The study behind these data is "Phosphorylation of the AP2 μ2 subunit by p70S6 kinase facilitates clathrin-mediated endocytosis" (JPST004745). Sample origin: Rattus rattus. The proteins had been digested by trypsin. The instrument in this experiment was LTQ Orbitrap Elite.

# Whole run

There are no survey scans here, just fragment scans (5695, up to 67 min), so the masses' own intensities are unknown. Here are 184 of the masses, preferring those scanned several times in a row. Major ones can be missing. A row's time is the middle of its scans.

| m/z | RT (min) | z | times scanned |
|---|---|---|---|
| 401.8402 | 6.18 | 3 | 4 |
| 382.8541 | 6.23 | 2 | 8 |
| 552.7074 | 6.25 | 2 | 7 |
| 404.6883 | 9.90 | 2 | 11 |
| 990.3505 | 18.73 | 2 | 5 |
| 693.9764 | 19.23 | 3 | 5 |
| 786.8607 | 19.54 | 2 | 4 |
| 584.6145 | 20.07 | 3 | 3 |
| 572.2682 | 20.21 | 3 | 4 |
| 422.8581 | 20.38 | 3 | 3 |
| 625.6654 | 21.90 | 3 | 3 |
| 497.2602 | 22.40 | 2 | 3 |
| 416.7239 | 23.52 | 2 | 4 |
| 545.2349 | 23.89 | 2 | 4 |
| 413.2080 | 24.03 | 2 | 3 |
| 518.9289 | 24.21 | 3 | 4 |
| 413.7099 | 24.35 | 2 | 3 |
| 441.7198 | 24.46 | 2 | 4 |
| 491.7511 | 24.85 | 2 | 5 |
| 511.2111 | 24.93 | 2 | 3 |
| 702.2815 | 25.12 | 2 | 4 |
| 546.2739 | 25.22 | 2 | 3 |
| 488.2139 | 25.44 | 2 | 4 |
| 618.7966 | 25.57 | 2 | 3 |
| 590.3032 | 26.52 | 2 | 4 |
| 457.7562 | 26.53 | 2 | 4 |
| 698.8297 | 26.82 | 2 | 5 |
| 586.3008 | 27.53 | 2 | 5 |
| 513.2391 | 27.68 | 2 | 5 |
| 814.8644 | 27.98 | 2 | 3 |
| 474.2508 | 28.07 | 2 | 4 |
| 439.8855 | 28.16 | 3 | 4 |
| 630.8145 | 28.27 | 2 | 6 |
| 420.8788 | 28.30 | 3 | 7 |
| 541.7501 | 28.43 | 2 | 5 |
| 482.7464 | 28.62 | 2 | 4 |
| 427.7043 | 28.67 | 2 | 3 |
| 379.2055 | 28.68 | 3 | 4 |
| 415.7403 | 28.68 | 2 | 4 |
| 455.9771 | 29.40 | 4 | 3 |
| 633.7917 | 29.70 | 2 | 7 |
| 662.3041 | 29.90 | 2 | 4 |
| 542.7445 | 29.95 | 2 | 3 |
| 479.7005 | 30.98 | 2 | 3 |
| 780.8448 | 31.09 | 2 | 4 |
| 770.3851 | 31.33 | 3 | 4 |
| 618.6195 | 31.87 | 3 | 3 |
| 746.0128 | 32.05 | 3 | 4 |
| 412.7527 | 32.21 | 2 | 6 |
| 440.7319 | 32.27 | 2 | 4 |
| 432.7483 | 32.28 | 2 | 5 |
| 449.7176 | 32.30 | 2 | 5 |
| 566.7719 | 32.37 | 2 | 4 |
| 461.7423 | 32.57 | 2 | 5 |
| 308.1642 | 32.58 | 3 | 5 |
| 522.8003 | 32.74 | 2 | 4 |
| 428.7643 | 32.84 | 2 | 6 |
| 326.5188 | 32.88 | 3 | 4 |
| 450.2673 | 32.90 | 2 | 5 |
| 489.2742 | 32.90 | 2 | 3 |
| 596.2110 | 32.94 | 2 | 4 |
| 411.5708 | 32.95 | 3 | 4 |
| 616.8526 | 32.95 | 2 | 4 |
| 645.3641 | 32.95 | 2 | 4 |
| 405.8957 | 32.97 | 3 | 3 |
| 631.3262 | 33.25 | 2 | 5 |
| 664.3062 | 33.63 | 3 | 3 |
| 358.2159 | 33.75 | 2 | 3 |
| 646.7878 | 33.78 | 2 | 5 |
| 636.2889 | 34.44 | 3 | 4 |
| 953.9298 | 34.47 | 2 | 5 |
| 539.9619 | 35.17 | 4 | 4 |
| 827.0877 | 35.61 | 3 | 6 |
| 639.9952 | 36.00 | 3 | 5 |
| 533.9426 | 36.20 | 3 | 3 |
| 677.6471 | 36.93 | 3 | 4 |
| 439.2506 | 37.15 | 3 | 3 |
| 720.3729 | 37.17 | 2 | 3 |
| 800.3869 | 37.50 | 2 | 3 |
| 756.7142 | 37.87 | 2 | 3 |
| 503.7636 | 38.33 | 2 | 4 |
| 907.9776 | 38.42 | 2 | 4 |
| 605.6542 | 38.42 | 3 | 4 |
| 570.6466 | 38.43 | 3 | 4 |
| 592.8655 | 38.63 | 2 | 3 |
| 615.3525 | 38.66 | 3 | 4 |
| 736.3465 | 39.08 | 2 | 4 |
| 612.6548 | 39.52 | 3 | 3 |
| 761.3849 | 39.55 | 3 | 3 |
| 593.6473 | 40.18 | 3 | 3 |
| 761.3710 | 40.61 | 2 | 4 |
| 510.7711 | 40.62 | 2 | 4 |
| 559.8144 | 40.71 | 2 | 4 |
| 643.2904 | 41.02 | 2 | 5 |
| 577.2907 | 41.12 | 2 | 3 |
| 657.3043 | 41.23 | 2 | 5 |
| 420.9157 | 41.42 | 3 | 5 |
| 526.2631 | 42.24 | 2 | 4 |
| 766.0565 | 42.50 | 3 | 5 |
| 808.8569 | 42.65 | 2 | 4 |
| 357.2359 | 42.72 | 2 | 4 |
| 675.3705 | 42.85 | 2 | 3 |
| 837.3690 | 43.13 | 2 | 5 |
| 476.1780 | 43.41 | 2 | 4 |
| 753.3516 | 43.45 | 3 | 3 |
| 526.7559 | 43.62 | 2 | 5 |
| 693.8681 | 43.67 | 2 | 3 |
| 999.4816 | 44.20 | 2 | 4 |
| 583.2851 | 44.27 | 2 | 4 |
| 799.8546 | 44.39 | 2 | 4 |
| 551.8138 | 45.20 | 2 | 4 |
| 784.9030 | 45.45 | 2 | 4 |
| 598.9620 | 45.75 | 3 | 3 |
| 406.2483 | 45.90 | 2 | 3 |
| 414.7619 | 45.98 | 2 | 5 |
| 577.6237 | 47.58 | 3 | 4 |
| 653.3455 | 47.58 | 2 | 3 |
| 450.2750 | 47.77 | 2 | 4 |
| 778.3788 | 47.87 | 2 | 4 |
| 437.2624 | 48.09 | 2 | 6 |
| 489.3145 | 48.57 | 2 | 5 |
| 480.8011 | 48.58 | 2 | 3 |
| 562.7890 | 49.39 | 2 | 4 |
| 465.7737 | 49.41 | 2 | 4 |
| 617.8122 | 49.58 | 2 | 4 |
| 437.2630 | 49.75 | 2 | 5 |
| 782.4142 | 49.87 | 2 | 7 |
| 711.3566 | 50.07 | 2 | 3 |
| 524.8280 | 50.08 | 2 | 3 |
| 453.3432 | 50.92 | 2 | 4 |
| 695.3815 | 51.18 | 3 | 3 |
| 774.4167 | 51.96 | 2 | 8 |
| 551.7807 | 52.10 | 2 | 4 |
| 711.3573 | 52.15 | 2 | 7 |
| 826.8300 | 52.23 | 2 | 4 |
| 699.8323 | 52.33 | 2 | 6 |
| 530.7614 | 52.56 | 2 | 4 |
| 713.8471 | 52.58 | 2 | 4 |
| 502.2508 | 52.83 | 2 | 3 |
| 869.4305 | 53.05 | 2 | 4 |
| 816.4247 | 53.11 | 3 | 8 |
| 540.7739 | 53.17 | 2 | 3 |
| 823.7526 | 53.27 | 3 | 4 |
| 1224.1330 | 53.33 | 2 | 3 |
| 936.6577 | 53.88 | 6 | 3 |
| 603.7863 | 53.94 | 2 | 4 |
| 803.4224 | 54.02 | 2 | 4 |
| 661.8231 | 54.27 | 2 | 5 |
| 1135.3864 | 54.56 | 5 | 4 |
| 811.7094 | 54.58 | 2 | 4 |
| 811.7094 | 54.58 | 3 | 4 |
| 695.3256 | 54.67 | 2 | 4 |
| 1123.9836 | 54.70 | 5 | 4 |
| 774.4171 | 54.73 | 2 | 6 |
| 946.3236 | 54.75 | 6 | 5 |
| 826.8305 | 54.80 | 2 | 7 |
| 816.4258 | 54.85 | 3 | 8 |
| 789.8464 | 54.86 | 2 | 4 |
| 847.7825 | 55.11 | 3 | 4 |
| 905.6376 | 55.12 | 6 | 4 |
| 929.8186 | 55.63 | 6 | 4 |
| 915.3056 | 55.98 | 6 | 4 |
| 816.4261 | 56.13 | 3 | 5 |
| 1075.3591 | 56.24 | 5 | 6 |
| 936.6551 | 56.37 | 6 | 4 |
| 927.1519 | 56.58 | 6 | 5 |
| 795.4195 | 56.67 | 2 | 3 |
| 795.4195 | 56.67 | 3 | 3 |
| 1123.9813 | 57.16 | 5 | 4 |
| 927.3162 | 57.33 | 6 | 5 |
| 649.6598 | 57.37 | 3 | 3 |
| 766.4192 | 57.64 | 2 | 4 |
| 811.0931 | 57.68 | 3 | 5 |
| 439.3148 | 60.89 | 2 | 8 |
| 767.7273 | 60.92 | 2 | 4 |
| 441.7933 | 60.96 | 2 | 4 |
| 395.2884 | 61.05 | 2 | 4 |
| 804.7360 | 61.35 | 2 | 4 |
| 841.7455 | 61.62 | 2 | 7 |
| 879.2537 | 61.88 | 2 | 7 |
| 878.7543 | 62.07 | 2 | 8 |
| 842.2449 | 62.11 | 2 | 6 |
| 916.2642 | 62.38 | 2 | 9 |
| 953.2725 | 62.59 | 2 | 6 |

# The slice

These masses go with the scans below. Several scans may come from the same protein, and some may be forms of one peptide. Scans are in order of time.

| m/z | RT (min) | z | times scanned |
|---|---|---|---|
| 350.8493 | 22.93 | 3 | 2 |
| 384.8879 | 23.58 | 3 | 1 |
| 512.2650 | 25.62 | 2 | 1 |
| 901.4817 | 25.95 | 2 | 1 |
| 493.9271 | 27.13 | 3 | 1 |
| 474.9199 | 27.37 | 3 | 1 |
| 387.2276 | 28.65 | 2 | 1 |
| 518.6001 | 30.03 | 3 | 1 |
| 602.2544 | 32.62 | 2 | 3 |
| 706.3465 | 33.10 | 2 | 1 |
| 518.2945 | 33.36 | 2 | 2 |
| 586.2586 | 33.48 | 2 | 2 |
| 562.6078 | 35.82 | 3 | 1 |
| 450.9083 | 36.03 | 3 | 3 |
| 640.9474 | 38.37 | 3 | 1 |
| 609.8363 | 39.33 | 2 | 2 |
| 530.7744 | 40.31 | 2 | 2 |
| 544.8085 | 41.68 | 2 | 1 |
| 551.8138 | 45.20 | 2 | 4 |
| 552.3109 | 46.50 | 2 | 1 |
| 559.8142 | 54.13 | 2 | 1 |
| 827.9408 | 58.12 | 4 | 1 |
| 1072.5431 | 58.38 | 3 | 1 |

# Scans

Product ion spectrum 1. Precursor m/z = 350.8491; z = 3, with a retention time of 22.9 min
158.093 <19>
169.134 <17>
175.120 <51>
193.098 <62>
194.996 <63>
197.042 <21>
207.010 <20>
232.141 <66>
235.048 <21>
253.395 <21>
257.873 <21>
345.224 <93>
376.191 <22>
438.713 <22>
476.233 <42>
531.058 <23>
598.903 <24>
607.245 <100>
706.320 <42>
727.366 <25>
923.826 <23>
Likeliest peptide: VYRD[Carbamidomethyl]DIGR (very low) / VYRDD[Carbamidomethyl]IGR (very low) / [Carbamidomethyl]-VYRDDIGR (very low)
Positional isomers that this scan does not fully resolve.
Source protein: AP-2 complex subunit mu (Ap2m1, P84092, Rattus norvegicus), if the peptide is right
Matched peaks under the best match: y1-17 158.093 | y1 175.120 | y2 232.141 | y3 345.224 | b7(2+) 438.713 | y7(2+) 476.233 | YRD[Carbamidomethyl]D internal 607.245 | b5 706.320

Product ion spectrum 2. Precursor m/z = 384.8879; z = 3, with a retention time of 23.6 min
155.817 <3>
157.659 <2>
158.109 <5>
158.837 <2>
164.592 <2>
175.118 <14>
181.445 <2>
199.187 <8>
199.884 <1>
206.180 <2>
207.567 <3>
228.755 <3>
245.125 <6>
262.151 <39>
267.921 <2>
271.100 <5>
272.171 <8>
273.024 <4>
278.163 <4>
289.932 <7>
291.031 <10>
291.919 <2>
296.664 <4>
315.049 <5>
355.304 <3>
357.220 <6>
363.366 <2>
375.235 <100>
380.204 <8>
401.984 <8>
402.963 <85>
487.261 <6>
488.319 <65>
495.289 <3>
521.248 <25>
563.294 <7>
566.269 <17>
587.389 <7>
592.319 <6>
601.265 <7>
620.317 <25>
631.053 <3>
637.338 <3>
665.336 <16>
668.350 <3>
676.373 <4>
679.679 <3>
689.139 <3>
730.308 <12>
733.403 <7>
Likeliest peptide: NHKGEVLISR (very high)
Source protein: AP-2 complex subunit mu (Ap2m1, P84092, Rattus norvegicus)
Matched peaks: y1 175.118 | y2-17 245.125 | y2 262.151 | y3-18 357.220 | y3 375.235 | b3 380.204 | y4 488.319 | b5 566.269 | y5 587.389 | a6 637.338 | b6 665.336

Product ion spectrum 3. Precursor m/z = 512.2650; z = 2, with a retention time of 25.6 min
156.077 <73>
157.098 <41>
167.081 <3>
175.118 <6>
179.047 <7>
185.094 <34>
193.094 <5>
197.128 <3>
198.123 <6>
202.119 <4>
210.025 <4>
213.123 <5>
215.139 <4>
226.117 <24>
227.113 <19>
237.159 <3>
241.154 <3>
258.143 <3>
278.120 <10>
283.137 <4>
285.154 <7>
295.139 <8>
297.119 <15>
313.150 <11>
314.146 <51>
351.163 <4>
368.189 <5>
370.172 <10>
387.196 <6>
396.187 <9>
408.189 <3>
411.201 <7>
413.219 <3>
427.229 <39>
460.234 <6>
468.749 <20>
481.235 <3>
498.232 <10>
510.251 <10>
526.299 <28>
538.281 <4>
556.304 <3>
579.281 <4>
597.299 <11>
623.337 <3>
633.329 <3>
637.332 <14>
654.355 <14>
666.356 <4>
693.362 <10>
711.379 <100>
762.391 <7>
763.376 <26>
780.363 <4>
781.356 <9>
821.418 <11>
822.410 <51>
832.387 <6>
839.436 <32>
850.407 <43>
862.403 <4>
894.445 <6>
Likeliest peptide: SPQGQVLSAH (very high)
Source protein: AP-2 complex subunit mu (Ap2m1, P84092, Rattus norvegicus)
Matched peaks: y1 156.077 | a2 157.098 | b2-18 167.081 | b2 185.094 | PQ-28 internal 198.123 | PQ internal 226.117 | y2 227.113 | a3 285.154 | b3-18 295.139 | b3 313.150 | y3 314.146 | b4 370.172 | PQGQ internal 411.201 | y4 427.229 | y9-17(2+) 460.234 | y9(2+) 468.749 | b5 498.232 | y5 526.299 | b6 597.299 | y6-17 637.332 | y6 654.355 | b7-17 693.362 | y7 711.379 | y8-18 821.418 | y8-17 822.410 | y8 839.436

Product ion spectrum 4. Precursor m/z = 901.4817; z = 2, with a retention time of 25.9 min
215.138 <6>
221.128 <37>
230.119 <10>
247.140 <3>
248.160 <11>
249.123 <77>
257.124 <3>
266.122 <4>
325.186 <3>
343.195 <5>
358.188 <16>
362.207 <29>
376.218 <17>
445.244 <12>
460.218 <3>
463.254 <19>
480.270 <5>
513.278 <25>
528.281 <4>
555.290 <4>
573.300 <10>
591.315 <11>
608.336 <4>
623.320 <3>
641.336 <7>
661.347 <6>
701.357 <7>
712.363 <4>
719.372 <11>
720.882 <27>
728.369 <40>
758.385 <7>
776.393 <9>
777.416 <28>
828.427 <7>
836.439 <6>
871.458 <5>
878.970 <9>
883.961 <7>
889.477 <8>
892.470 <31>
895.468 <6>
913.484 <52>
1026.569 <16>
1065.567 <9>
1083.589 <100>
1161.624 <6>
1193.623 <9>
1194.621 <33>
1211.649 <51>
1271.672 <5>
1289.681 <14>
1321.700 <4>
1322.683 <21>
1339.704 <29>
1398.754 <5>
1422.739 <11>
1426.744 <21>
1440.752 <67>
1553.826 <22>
Likeliest peptide: TFITQQGIK[Carbamidomethyl]SQHQTK (high)
Source protein: AP-2 complex subunit mu (Ap2m1, P84092, Rattus norvegicus)
Matched peaks: IT internal 215.138 | a2 221.128 | y2 248.160 | b2 249.123 | QQ internal 257.124 | QH internal 266.122 | ITQ-18 internal 325.186 | ITQ internal 343.195 | b3 362.207 | y3 376.218 | b4-18 445.244 | b4 463.254 | y4 513.278 | b5-18 573.300 | b5 591.315 | y5-18 623.320 | y5 641.336 | y11-18(2+) 661.347 | b6-18 701.357 | y12-17(2+) 712.363 | b6 719.372 | y12(2+) 720.882 | y6 728.369 | b7-18 758.385 | b7 776.393 | y13(2+) 777.416 | b14(2+) 828.427 | b8-18 871.458 | b8 889.477 | parent-18(2+) 892.470 | y7-18 895.468 | y7 913.484 | y8 1026.569 | y9 1083.589 | b10 1161.624 | y10-17 1194.621 | y10 1211.649 | b11-18 1271.672 | b11 1289.681 | y11-18 1321.700 | y11-17 1322.683 | y11 1339.704 | a12 1398.754 | y12-18 1422.739 | b12 1426.744 | y12 1440.752 | y13 1553.826

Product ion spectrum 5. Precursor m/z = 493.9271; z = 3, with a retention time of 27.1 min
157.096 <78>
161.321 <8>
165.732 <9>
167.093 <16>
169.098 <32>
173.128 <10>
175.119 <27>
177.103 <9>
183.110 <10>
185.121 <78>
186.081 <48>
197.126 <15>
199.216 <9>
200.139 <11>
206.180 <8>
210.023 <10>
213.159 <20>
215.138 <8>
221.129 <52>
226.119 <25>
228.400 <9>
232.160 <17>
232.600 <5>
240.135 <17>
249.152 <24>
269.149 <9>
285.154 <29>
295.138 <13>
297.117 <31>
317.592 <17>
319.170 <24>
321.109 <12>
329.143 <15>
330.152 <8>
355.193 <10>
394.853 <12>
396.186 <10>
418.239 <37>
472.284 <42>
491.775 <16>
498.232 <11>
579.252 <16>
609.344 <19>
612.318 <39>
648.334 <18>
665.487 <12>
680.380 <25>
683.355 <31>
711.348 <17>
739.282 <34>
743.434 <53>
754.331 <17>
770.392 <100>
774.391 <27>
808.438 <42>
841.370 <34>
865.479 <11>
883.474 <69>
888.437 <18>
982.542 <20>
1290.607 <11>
Compared with scan 3, the neutral mass is about 456.24 Da heavier. Shared peaks include scan 3's b5. Shifted by that mass: scan 3's y1 to 612.318 (y5 here), y2 to 683.355 (y6 here), y3 to 770.392 (y7 here), y4 to 883.474 (y8 here), y5 to 982.542 (y9 here).
Likeliest peptide: SPQGQVLSAH[Carbamidomethyl]VSGR (high)
Source protein: AP-2 complex subunit mu (Ap2m1, P84092, Rattus norvegicus)
Matched peaks: a2 157.096 | y1 175.119 | a3 285.154 | b3-18 295.138 | y3 319.170 | y4 418.239 | y9(2+) 491.775 | b5 498.232 | y5 612.318 | y12(2+) 648.334 | y6 683.355 | y7 770.392 | y8-18 865.479 | y8 883.474 | y9 982.542

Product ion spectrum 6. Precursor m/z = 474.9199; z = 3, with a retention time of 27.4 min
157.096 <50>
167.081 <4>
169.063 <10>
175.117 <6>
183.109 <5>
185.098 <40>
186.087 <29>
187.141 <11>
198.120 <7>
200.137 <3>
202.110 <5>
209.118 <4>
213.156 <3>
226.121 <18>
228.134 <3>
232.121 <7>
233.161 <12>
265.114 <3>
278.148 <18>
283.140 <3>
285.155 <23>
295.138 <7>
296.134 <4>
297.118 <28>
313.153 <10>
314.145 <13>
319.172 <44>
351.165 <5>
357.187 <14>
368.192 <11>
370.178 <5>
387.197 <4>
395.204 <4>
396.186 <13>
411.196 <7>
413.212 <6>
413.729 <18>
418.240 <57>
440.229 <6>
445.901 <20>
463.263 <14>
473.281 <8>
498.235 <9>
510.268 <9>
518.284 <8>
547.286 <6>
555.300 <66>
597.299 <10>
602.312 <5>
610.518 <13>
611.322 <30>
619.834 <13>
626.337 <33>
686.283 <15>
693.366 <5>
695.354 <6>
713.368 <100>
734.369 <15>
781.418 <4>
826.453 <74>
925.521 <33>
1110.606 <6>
Relative to scan 5, the neutral mass is about 57.02 Da lighter. Recurring here: scan 5's b5, y1, y3 and y4. Shifted by that mass: scan 5's y5 to 555.300, y6 to 626.337, y7 to 713.368, y8 to 826.453, y9 to 925.521.
Likeliest peptide: SPQGQVLSAHVSGR (very high)
Source protein: AP-2 complex subunit mu (Ap2m1, P84092, Rattus norvegicus)
Matched peaks: a2 157.096 | b2-18 167.081 | y1 175.117 | QG internal 186.087 | QV-28 internal 200.137 | PQ internal 226.121 | QV internal 228.134 | PQG internal 283.140 | a3 285.155 | b3-18 295.138 | SAH internal 296.134 | b3 313.153 | QGQ internal 314.145 | y3 319.172 | y7(2+) 357.187 | SAHV internal 395.204 | PQGQ internal 411.196 | QGQV internal 413.212 | y8(2+) 413.729 | y4 418.240 | y9(2+) 463.263 | b5 498.235 | PQGQV internal 510.268 | y10-18(2+) 518.284 | y11-17(2+) 547.286 | y5 555.300 | b6 597.299 | y12-17(2+) 611.322 | y12(2+) 619.834 | y6 626.337 | y7-18 695.354 | y7 713.368 | y8 826.453 | y9 925.521 | y11 1110.606

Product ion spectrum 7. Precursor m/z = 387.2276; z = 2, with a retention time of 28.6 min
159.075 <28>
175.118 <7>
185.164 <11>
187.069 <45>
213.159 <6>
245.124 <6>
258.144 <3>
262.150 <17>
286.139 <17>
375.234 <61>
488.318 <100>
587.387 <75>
Against scan 2, this peptide measures about 379.20 Da lighter. The peaks in common include scan 2's y1, y2, y3, y4 and y5. Moved by the same mass: scan 2's b5 to 187.069 (b2 here), b6 to 286.139 (b3 here).
Likeliest peptide: GEVLISR (high)
Source protein: AP-2 complex subunit mu (Ap2m1, P84092, Rattus norvegicus)
Matched peaks: a2 159.075 | y1 175.118 | VL-28 internal 185.164 | b2 187.069 | VL internal 213.159 | y2-17 245.124 | a3 258.144 | y2 262.150 | b3 286.139 | y3 375.234 | y4 488.318 | y5 587.387

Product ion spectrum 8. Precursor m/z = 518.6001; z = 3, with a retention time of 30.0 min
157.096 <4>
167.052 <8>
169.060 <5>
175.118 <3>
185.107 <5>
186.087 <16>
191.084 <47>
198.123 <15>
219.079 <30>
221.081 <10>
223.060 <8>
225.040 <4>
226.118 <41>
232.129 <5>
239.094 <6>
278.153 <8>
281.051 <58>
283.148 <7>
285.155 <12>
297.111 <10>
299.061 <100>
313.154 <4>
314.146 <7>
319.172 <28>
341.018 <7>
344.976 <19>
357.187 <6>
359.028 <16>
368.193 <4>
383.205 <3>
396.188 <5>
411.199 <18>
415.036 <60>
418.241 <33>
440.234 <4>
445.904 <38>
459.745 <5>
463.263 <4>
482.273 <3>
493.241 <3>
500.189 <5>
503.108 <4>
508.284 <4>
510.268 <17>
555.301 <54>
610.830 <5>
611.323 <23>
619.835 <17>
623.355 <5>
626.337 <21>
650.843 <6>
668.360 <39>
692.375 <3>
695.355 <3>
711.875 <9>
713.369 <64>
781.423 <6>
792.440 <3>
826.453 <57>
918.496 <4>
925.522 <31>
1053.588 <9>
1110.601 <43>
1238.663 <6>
Relative to scan 5, the neutral mass is about 74.02 Da heavier. Recurring here: that scan's y1, y3 and y4.
Likeliest peptide: MSPQGQVLSAHVSGR (very high)
Source protein: AP-2 complex subunit mu (Ap2m1, P84092, Rattus norvegicus)
Matched peaks: y1 175.118 | QG internal 186.087 | a2 191.084 | PQ-28 internal 198.123 | b2 219.079 | PQ internal 226.118 | y5(2+) 278.153 | GQV internal 285.155 | QGQ internal 314.146 | y3 319.172 | y7(2+) 357.187 | PQGQ internal 411.199 | y4 418.241 | y9(2+) 463.263 | PQGQV internal 510.268 | y5 555.301 | y12-18(2+) 610.830 | y12-17(2+) 611.323 | y12(2+) 619.835 | PQGQVL internal 623.355 | y6 626.337 | y13(2+) 668.360 | y7-18 695.355 | y14(2+) 711.875 | y7 713.369 | y8 826.453 | y9 925.522 | y10 1053.588 | y11 1110.601 | y12 1238.663

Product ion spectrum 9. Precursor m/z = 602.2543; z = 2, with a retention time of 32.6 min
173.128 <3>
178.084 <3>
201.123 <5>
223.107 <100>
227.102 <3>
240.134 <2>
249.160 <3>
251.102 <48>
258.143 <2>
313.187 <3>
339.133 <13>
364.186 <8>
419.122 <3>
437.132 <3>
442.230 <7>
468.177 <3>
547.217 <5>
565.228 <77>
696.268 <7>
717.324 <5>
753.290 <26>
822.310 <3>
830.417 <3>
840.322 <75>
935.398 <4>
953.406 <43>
Likeliest peptide: no reliable match

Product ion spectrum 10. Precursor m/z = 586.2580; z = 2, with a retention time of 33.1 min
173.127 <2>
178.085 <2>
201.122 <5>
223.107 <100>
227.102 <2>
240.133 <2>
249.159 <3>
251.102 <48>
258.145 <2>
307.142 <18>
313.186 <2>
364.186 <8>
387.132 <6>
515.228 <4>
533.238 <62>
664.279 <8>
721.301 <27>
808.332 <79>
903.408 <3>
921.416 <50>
Likeliest peptide: SYLSGMPEC[Carbamidomethyl]K (very high)
Source protein: AP-2 complex subunit mu (Ap2m1, P84092, Rattus norvegicus)
Matched peaks: LS-28 internal 173.127 | LS internal 201.122 | a2 223.107 | PE internal 227.102 | LSG-18 internal 240.133 | b2 251.102 | LSG internal 258.145 | y2 307.142 | b3 364.186 | PEC[Carbamidomethyl] internal 387.132 | y4-18 515.228 | y4 533.238 | y5 664.279 | y6 721.301 | y7 808.332 | y8-18 903.408 | y8 921.416

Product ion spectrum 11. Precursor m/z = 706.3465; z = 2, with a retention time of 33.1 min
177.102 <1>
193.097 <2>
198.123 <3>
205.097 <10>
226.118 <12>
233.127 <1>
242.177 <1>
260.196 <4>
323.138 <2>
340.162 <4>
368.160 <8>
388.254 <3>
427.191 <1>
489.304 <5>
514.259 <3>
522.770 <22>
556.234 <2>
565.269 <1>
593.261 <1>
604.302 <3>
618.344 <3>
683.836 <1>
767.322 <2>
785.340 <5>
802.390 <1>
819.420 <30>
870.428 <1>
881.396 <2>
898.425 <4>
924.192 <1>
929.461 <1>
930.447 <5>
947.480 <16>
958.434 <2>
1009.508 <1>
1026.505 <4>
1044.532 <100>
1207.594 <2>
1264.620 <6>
Likeliest peptide: FGYPQNSETGALK (very high)
Source protein: AP-2 complex subunit mu (Ap2m1, P84092, Rattus norvegicus)
Matched peaks: a2 177.102 | PQ-28 internal 198.123 | b2 205.097 | PQ internal 226.118 | y2 260.196 | a3 340.162 | b3 368.160 | y4 388.254 | PQNS internal 427.191 | y5 489.304 | y10-17(2+) 514.259 | y10(2+) 522.770 | PQNSE internal 556.234 | y11(2+) 604.302 | y6 618.344 | y8-17 802.390 | y8 819.420 | y9-18 929.461 | y9-17 930.447 | y9 947.480 | y10 1044.532 | y11 1207.594 | y12 1264.620

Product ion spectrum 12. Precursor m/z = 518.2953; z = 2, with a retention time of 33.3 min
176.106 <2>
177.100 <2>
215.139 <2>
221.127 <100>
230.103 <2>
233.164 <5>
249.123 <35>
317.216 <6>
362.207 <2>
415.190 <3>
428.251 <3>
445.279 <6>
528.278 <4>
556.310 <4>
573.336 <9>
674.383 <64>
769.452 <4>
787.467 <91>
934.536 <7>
Relative to scan 4, this peptide measures about 766.37 Da lighter. The peaks in common include that scan's b2 and b3. Shifted by that mass: that scan's y9 to 317.216 (y3 here), y10 to 445.279 (y4 here), y11 to 573.336 (y5 here), y12 to 674.383 (y6 here), y13 to 787.467 (y7 here).
Likeliest peptide: TFITQQGIK (very high)
Source protein: AP-2 complex subunit mu (Ap2m1, P84092, Rattus norvegicus)
Matched peaks: IT internal 215.139 | a2 221.127 | b2 249.123 | y3 317.216 | b3 362.207 | TQQG internal 415.190 | y4-17 428.251 | y4 445.279 | y5-17 556.310 | y5 573.336 | y6 674.383 | y7-18 769.452 | y7 787.467 | y8 934.536

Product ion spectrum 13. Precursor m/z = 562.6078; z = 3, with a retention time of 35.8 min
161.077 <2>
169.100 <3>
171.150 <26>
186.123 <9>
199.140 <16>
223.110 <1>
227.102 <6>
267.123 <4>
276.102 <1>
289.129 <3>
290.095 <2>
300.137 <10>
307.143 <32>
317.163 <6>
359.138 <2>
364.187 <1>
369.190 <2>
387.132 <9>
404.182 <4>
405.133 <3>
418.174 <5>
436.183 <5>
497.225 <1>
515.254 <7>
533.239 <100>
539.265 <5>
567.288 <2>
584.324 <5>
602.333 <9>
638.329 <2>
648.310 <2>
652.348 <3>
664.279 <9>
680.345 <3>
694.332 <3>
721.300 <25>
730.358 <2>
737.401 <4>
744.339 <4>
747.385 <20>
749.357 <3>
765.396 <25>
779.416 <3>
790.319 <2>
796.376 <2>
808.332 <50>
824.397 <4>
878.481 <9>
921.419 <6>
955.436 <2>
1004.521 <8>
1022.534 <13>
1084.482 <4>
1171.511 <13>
Against scan 10, this peptide measures about 514.30 Da heavier. The peaks in common include scan 10's y2, y4, y5, y6, y7 and y8. Moved by the same mass: that scan's b2 to 765.396 (b6 here), b3 to 878.481 (b7 here).
Likeliest peptide: VVMK[Carbamidomethyl]SYLSGMPEC[Carbamidomethyl]K (low) / VVM[Carbamidomethyl]KSYLSGMPEC[Carbamidomethyl]K (very low)
Positional isomers that this scan does not fully resolve.
Source protein: AP-2 complex subunit mu (Ap2m1, P84092, Rattus norvegicus), if the peptide is right
Matched peaks under the best match: a2 171.150 | PE internal 227.102 | y4(2+) 267.123 | SGM internal 276.102 | y2 307.143 | MK[Carbamidomethyl] internal 317.163 | SYL internal 364.187 | PEC[Carbamidomethyl] internal 387.132 | y3-18 418.174 | y3 436.183 | y4 533.239 | b5-18 584.324 | b5 602.333 | y5 664.279 | y6 721.300 | a6 737.401 | y12(2+) 744.339 | b6-18 747.385 | b6 765.396 | y7-18 790.319 | y7 808.332 | b7 878.481 | y8 921.419 | b9-18 1004.521 | b9 1022.534 | y9 1084.482 | y10 1171.511

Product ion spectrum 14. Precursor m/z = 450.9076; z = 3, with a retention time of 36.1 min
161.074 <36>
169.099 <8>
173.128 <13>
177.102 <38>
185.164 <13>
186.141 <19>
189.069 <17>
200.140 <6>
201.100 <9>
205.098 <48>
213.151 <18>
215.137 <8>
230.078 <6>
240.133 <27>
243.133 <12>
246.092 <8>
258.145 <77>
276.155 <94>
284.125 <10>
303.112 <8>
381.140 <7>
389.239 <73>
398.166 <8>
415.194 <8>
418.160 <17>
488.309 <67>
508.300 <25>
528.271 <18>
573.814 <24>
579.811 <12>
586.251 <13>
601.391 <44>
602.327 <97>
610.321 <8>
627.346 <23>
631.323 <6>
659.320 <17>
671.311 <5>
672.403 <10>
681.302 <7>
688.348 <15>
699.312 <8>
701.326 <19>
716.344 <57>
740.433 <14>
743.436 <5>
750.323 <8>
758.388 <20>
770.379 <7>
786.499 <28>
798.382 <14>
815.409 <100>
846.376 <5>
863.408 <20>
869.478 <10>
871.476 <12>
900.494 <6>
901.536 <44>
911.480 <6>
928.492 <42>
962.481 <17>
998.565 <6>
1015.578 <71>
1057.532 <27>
Likeliest peptide: FGMNDK[Carbamidomethyl]IVIEK (moderate)
Source protein: AP-2 complex subunit mu (Ap2m1, P84092, Rattus norvegicus), if the peptide is right
Matched peaks: GM-28 internal 161.074 | a2 177.102 | GM internal 189.069 | b2 205.098 | IE-28 internal 215.137 | ND internal 230.078 | IE internal 243.133 | MN internal 246.092 | y2-18 258.145 | y2 276.155 | GMN internal 303.112 | y3 389.239 | NDK[Carbamidomethyl] internal 415.194 | y4 488.309 | y8(2+) 508.300 | y9(2+) 573.814 | y5 601.391 | y10(2+) 602.327 | b6 750.323 | y6 786.499 | b7-17 846.376 | b7 863.408 | y7 901.536 | b8 962.481 | y8-17 998.565 | y8 1015.578

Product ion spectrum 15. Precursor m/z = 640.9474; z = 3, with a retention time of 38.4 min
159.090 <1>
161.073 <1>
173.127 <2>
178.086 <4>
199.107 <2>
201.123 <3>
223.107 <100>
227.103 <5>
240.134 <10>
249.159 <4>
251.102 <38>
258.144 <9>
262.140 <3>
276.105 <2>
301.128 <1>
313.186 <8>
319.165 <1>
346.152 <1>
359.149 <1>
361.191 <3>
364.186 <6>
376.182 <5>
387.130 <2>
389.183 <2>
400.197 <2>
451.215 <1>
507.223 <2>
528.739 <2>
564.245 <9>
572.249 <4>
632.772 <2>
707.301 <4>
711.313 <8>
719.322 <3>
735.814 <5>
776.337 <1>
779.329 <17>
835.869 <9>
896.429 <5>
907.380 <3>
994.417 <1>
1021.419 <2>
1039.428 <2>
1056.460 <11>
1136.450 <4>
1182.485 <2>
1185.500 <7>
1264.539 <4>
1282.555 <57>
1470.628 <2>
Against scan 10, this peptide measures about 749.32 Da heavier. The peaks in common include that scan's b2 and b3. Shifted by that mass: scan 10's y2 to 1056.460 (y8 here), y4 to 1282.555 (y10 here), y6 to 1470.628 (y12 here).
Likeliest peptide: SYLSGMPEC[Carbamidomethyl]K[Carbamidomethyl]FGMNDK (high)
Source protein: AP-2 complex subunit mu (Ap2m1, P84092, Rattus norvegicus)
Matched peaks: LS-28 internal 173.127 | PE-28 internal 199.107 | LS internal 201.123 | a2 223.107 | PE internal 227.103 | LSG-18 internal 240.134 | b2 251.102 | LSG internal 258.144 | y2 262.140 | C[Carbamidomethyl]K[Carbamidomethyl] internal 346.152 | b3 364.186 | y3 376.182 | PEC[Carbamidomethyl] internal 387.130 | LSGM internal 389.183 | b4 451.215 | y4 507.223 | y5 564.245 | PEC[Carbamidomethyl]K[Carbamidomethyl] internal 572.249 | y10-18(2+) 632.772 | y11(2+) 707.301 | y6 711.313 | PEC[Carbamidomethyl]K[Carbamidomethyl]F internal 719.322 | y12(2+) 735.814 | PEC[Carbamidomethyl]K[Carbamidomethyl]FG internal 776.337 | y13(2+) 779.329 | y14(2+) 835.869 | y7 896.429 | y8-17 1039.428 | y8 1056.460 | y9 1185.500 | y10-18 1264.539 | y10 1282.555 | y12 1470.628

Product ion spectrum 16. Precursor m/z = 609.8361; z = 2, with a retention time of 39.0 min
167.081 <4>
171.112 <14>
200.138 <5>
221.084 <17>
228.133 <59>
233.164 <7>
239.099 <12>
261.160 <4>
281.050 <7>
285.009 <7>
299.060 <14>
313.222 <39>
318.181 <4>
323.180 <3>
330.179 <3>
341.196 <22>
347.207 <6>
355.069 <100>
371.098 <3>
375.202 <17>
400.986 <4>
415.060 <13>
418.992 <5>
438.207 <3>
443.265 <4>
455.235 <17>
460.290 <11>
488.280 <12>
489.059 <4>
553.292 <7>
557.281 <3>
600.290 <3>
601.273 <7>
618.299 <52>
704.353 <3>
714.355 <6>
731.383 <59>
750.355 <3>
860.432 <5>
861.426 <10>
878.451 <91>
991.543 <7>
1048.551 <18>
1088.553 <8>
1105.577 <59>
Likeliest peptide: IGGLFIYNH[Carbamidomethyl]K (moderate)
Source protein: AP-2 complex subunit mu (Ap2m1, P84092, Rattus norvegicus), if the peptide is right
Matched peaks: b2 171.112 | a3 200.138 | b3 228.133 | LF-28 internal 233.164 | LF internal 261.160 | GLF internal 318.181 | y2-18 323.180 | y2 341.196 | GGLF internal 375.202 | y3-17 438.207 | y3 455.235 | a5 460.290 | b5 488.280 | y9(2+) 553.292 | y4-18 600.290 | y4-17 601.273 | y4 618.299 | y5-17 714.355 | y5 731.383 | y6-17 861.426 | y6 878.451 | y7 991.543 | y8 1048.551 | y9-17 1088.553 | y9 1105.577

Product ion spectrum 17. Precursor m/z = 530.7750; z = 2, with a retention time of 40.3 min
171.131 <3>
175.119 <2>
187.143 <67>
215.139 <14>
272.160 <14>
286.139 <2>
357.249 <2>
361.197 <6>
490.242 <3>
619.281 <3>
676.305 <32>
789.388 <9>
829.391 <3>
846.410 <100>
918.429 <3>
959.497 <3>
Likeliest peptide: TLGLGQ[Deamidated]EWR (very high)
Source protein: Multifunctional procollagen lysine hydroxylase and glycosyltransferase LH3 (Plod3, Q5U367, Rattus norvegicus)
Matched peaks: y1 175.119 | a2 187.143 | b2 215.139 | b3 272.160 | y2 361.197 | y3 490.242 | y4 619.281 | y5 676.305 | y6 789.388 | y7 846.410 | y8 959.497

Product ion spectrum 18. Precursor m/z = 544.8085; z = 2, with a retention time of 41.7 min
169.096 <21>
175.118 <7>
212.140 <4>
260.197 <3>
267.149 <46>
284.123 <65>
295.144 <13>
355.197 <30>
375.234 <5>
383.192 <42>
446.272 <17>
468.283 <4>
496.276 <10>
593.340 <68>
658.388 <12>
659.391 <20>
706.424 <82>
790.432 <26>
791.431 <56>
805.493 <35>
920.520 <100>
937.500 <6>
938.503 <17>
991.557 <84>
Likeliest peptide: PADVIFATVR (very high)
Source protein: DNA replication licensing factor MCM7 (Mcm7, A6KSS8, Rattus norvegicus)
Matched peaks: b2 169.096 | y1 175.118 | b3 284.123 | a4 355.197 | y3 375.234 | b4 383.192 | y4 446.272 | a5 468.283 | b5 496.276 | y5 593.340 | y6 706.424 | y7 805.493 | y8 920.520 | y9 991.557

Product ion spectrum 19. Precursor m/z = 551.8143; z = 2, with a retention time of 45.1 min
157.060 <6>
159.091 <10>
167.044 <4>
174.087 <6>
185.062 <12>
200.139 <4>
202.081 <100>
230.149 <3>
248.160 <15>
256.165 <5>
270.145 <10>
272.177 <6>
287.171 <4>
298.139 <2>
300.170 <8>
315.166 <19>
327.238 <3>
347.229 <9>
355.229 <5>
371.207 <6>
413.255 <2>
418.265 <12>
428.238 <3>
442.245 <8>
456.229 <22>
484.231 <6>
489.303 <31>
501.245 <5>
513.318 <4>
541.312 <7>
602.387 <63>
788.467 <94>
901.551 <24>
Likeliest peptide: SNIWLAAVTK (very high)
Source protein: AP-2 complex subunit mu (Ap2m1, P84092, Rattus norvegicus)
Matched peaks: immonium W 159.091 | a2 174.087 | b2 202.081 | y2-18 230.149 | y2 248.160 | LAA internal 256.165 | IW-28 internal 272.177 | a3 287.171 | b3-17 298.139 | IW internal 300.170 | b3 315.166 | y3 347.229 | WLA internal 371.207 | IWL internal 413.255 | y4 418.265 | WLAA internal 442.245 | y5 489.303 | b4 501.245 | y6 602.387 | y7 788.467 | y8 901.551

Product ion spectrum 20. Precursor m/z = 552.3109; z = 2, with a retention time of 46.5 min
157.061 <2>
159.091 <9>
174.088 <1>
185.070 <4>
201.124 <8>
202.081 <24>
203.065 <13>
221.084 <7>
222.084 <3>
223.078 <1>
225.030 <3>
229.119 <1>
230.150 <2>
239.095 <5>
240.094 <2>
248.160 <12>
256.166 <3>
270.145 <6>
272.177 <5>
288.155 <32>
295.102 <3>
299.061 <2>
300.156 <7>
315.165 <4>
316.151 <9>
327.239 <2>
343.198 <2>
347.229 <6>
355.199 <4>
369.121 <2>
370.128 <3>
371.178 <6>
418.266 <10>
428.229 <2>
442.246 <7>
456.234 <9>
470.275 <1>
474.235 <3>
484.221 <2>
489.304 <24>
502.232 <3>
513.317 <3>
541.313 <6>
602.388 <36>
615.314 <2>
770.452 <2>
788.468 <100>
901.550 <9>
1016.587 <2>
Relative to scan 19, the neutral mass is about 0.99 Da heavier. Shared peaks include that scan's y2, y3, y4, y5, y6, y7 and y8. Shifted by that mass: scan 19's b3 to 316.151, b4 to 502.232.
Likeliest peptide: SN[Deamidated]IWLAAVTK (very high)
Source protein: AP-2 complex subunit mu (Ap2m1, P84092, Rattus norvegicus)
Matched peaks: immonium W 159.091 | VT internal 201.124 | b2 203.065 | N[Deamidated]I internal 229.119 | y2-18 230.150 | y2 248.160 | LAA internal 256.166 | a3 288.155 | b3 316.151 | AAVT internal 343.198 | y3 347.229 | y4 418.266 | WLAA internal 442.246 | a4 474.235 | b4-18 484.221 | y5 489.304 | b4 502.232 | y6 602.388 | b5 615.314 | y7-18 770.452 | y7 788.468 | y8 901.550 | y9 1016.587

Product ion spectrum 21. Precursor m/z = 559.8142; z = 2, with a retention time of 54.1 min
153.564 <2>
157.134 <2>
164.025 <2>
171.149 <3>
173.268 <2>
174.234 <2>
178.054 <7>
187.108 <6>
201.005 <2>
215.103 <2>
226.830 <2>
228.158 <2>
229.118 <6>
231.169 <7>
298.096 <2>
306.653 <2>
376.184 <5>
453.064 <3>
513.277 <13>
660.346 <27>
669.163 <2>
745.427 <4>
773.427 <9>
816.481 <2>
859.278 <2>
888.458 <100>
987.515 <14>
Likeliest peptide: RNELFLDVL (very high)
Source protein: AP-2 complex subunit mu (Ap2m1, P84092, Rattus norvegicus)
Matched peaks: DV-28 internal 187.108 | DV internal 215.103 | LD internal 229.118 | y2 231.169 | FLD internal 376.184 | b4 513.277 | b5 660.346 | b6 773.427 | b7 888.458 | b8 987.515

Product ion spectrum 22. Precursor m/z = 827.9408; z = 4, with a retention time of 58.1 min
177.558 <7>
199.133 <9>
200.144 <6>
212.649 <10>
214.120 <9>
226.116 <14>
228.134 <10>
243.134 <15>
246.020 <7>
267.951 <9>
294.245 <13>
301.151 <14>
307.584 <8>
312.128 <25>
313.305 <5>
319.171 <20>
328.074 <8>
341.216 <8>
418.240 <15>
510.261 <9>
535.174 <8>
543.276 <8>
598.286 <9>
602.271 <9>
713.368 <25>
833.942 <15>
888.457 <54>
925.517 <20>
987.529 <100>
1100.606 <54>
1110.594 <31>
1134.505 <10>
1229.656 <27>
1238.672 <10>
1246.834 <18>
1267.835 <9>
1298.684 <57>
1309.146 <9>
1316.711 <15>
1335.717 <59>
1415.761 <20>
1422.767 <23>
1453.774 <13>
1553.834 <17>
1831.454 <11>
Against scan 8, the neutral mass is about 1754.96 Da heavier. Shared peaks include scan 8's y3, y4, y7, y9, y11 and y12.
Likeliest peptide: RNELFLDVLESVNLLMSPQGQVLSAHVSGR (high)
Source protein: AP-2 complex subunit mu (Ap2m1, P84092, Rattus norvegicus)
Matched peaks: VN internal 214.120 | NL internal 228.134 | EL internal 243.134 | SVN internal 301.151 | y3 319.171 | NLL internal 341.216 | y4 418.240 | y7 713.368 | y16(2+) 833.942 | b7 888.457 | y9 925.517 | b8 987.529 | b9 1100.606 | y11 1110.594 | b10 1229.656 | y12 1238.672 | b23(2+) 1298.684 | y25-17(2+) 1316.711 | y13 1335.717 | b12 1415.761 | y14 1422.767

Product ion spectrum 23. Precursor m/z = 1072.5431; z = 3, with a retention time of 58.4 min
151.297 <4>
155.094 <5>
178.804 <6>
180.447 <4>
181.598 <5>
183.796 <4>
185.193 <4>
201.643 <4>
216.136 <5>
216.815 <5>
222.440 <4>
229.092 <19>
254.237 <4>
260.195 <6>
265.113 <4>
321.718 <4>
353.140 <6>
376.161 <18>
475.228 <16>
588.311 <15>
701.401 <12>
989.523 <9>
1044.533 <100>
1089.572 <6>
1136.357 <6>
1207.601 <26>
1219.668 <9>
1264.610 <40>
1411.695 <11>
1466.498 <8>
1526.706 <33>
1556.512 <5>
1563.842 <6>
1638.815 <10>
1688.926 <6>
Relative to scan 11, the neutral mass is about 1803.93 Da heavier. Shared peaks include scan 11's y2, y10, y11 and y12.
Likeliest peptide: NNFVLIYELLDEILDFGYPQNSETGALK (high)
Source protein: AP-2 complex subunit mu (Ap2m1, P84092, Rattus norvegicus)
Matched peaks: b2 229.092 | y2 260.195 | b3 376.161 | b4 475.228 | b5 588.311 | b6 701.401 | y10 1044.533 | y11 1207.601 | b10 1219.668 | y12 1264.610 | y13 1411.695 | y14 1526.706

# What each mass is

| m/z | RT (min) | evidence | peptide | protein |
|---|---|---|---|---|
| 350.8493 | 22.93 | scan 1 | VYRD[Carbamidomethyl]DIGR (only a guess) | Ap2m1, if the peptide is right |
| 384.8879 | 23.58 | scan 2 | NHKGEVLISR | Ap2m1 |
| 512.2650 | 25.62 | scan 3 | SPQGQVLSAH | Ap2m1 |
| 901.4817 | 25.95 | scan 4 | TFITQQGIK[Carbamidomethyl]SQHQTK | Ap2m1 |
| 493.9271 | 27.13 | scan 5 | SPQGQVLSAH[Carbamidomethyl]VSGR | Ap2m1 |
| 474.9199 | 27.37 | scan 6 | SPQGQVLSAHVSGR | Ap2m1 |
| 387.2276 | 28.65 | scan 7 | GEVLISR | Ap2m1 |
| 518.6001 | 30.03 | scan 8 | MSPQGQVLSAHVSGR | Ap2m1 |
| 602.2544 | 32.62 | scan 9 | unassigned | - |
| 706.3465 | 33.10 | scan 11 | FGYPQNSETGALK | Ap2m1 |
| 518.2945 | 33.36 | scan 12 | TFITQQGIK | Ap2m1 |
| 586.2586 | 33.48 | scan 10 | SYLSGMPEC[Carbamidomethyl]K | Ap2m1 |
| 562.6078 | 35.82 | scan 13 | VVMK[Carbamidomethyl]SYLSGMPEC[Carbamidomethyl]K (uncertain) | Ap2m1, if the peptide is right |
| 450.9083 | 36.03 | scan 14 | FGMNDK[Carbamidomethyl]IVIEK (uncertain) | Ap2m1, if the peptide is right |
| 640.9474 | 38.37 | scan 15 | SYLSGMPEC[Carbamidomethyl]K[Carbamidomethyl]FGMNDK | Ap2m1 |
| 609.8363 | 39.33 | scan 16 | IGGLFIYNH[Carbamidomethyl]K (uncertain) | Ap2m1, if the peptide is right |
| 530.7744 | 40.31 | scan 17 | TLGLGQ[Deamidated]EWR | Plod3 |
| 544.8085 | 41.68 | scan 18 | PADVIFATVR | Mcm7 |
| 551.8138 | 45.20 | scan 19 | SNIWLAAVTK | Ap2m1 |
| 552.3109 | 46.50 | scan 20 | SN[Deamidated]IWLAAVTK | Ap2m1 |
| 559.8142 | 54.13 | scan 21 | RNELFLDVL | Ap2m1 |
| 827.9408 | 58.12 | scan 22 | RNELFLDVLESVNLLMSPQGQVLSAHVSGR | Ap2m1 |
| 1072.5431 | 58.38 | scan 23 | NNFVLIYELLDEILDFGYPQNSETGALK | Ap2m1 |

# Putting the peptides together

- Scans 2, 3, 4, 5, 6, 7, 8, 10, 11, 12, 15, 19, 20, 21, 22 and 23: 14 peptides of AP-2 complex subunit mu (Ap2m1, P84092, Rattus norvegicus). These scans cover residues 9-18, 61-70, 103-145, 170-199 and 204-219 of its 435 residues. Scans 1, 13, 14 and 16 may belong here too.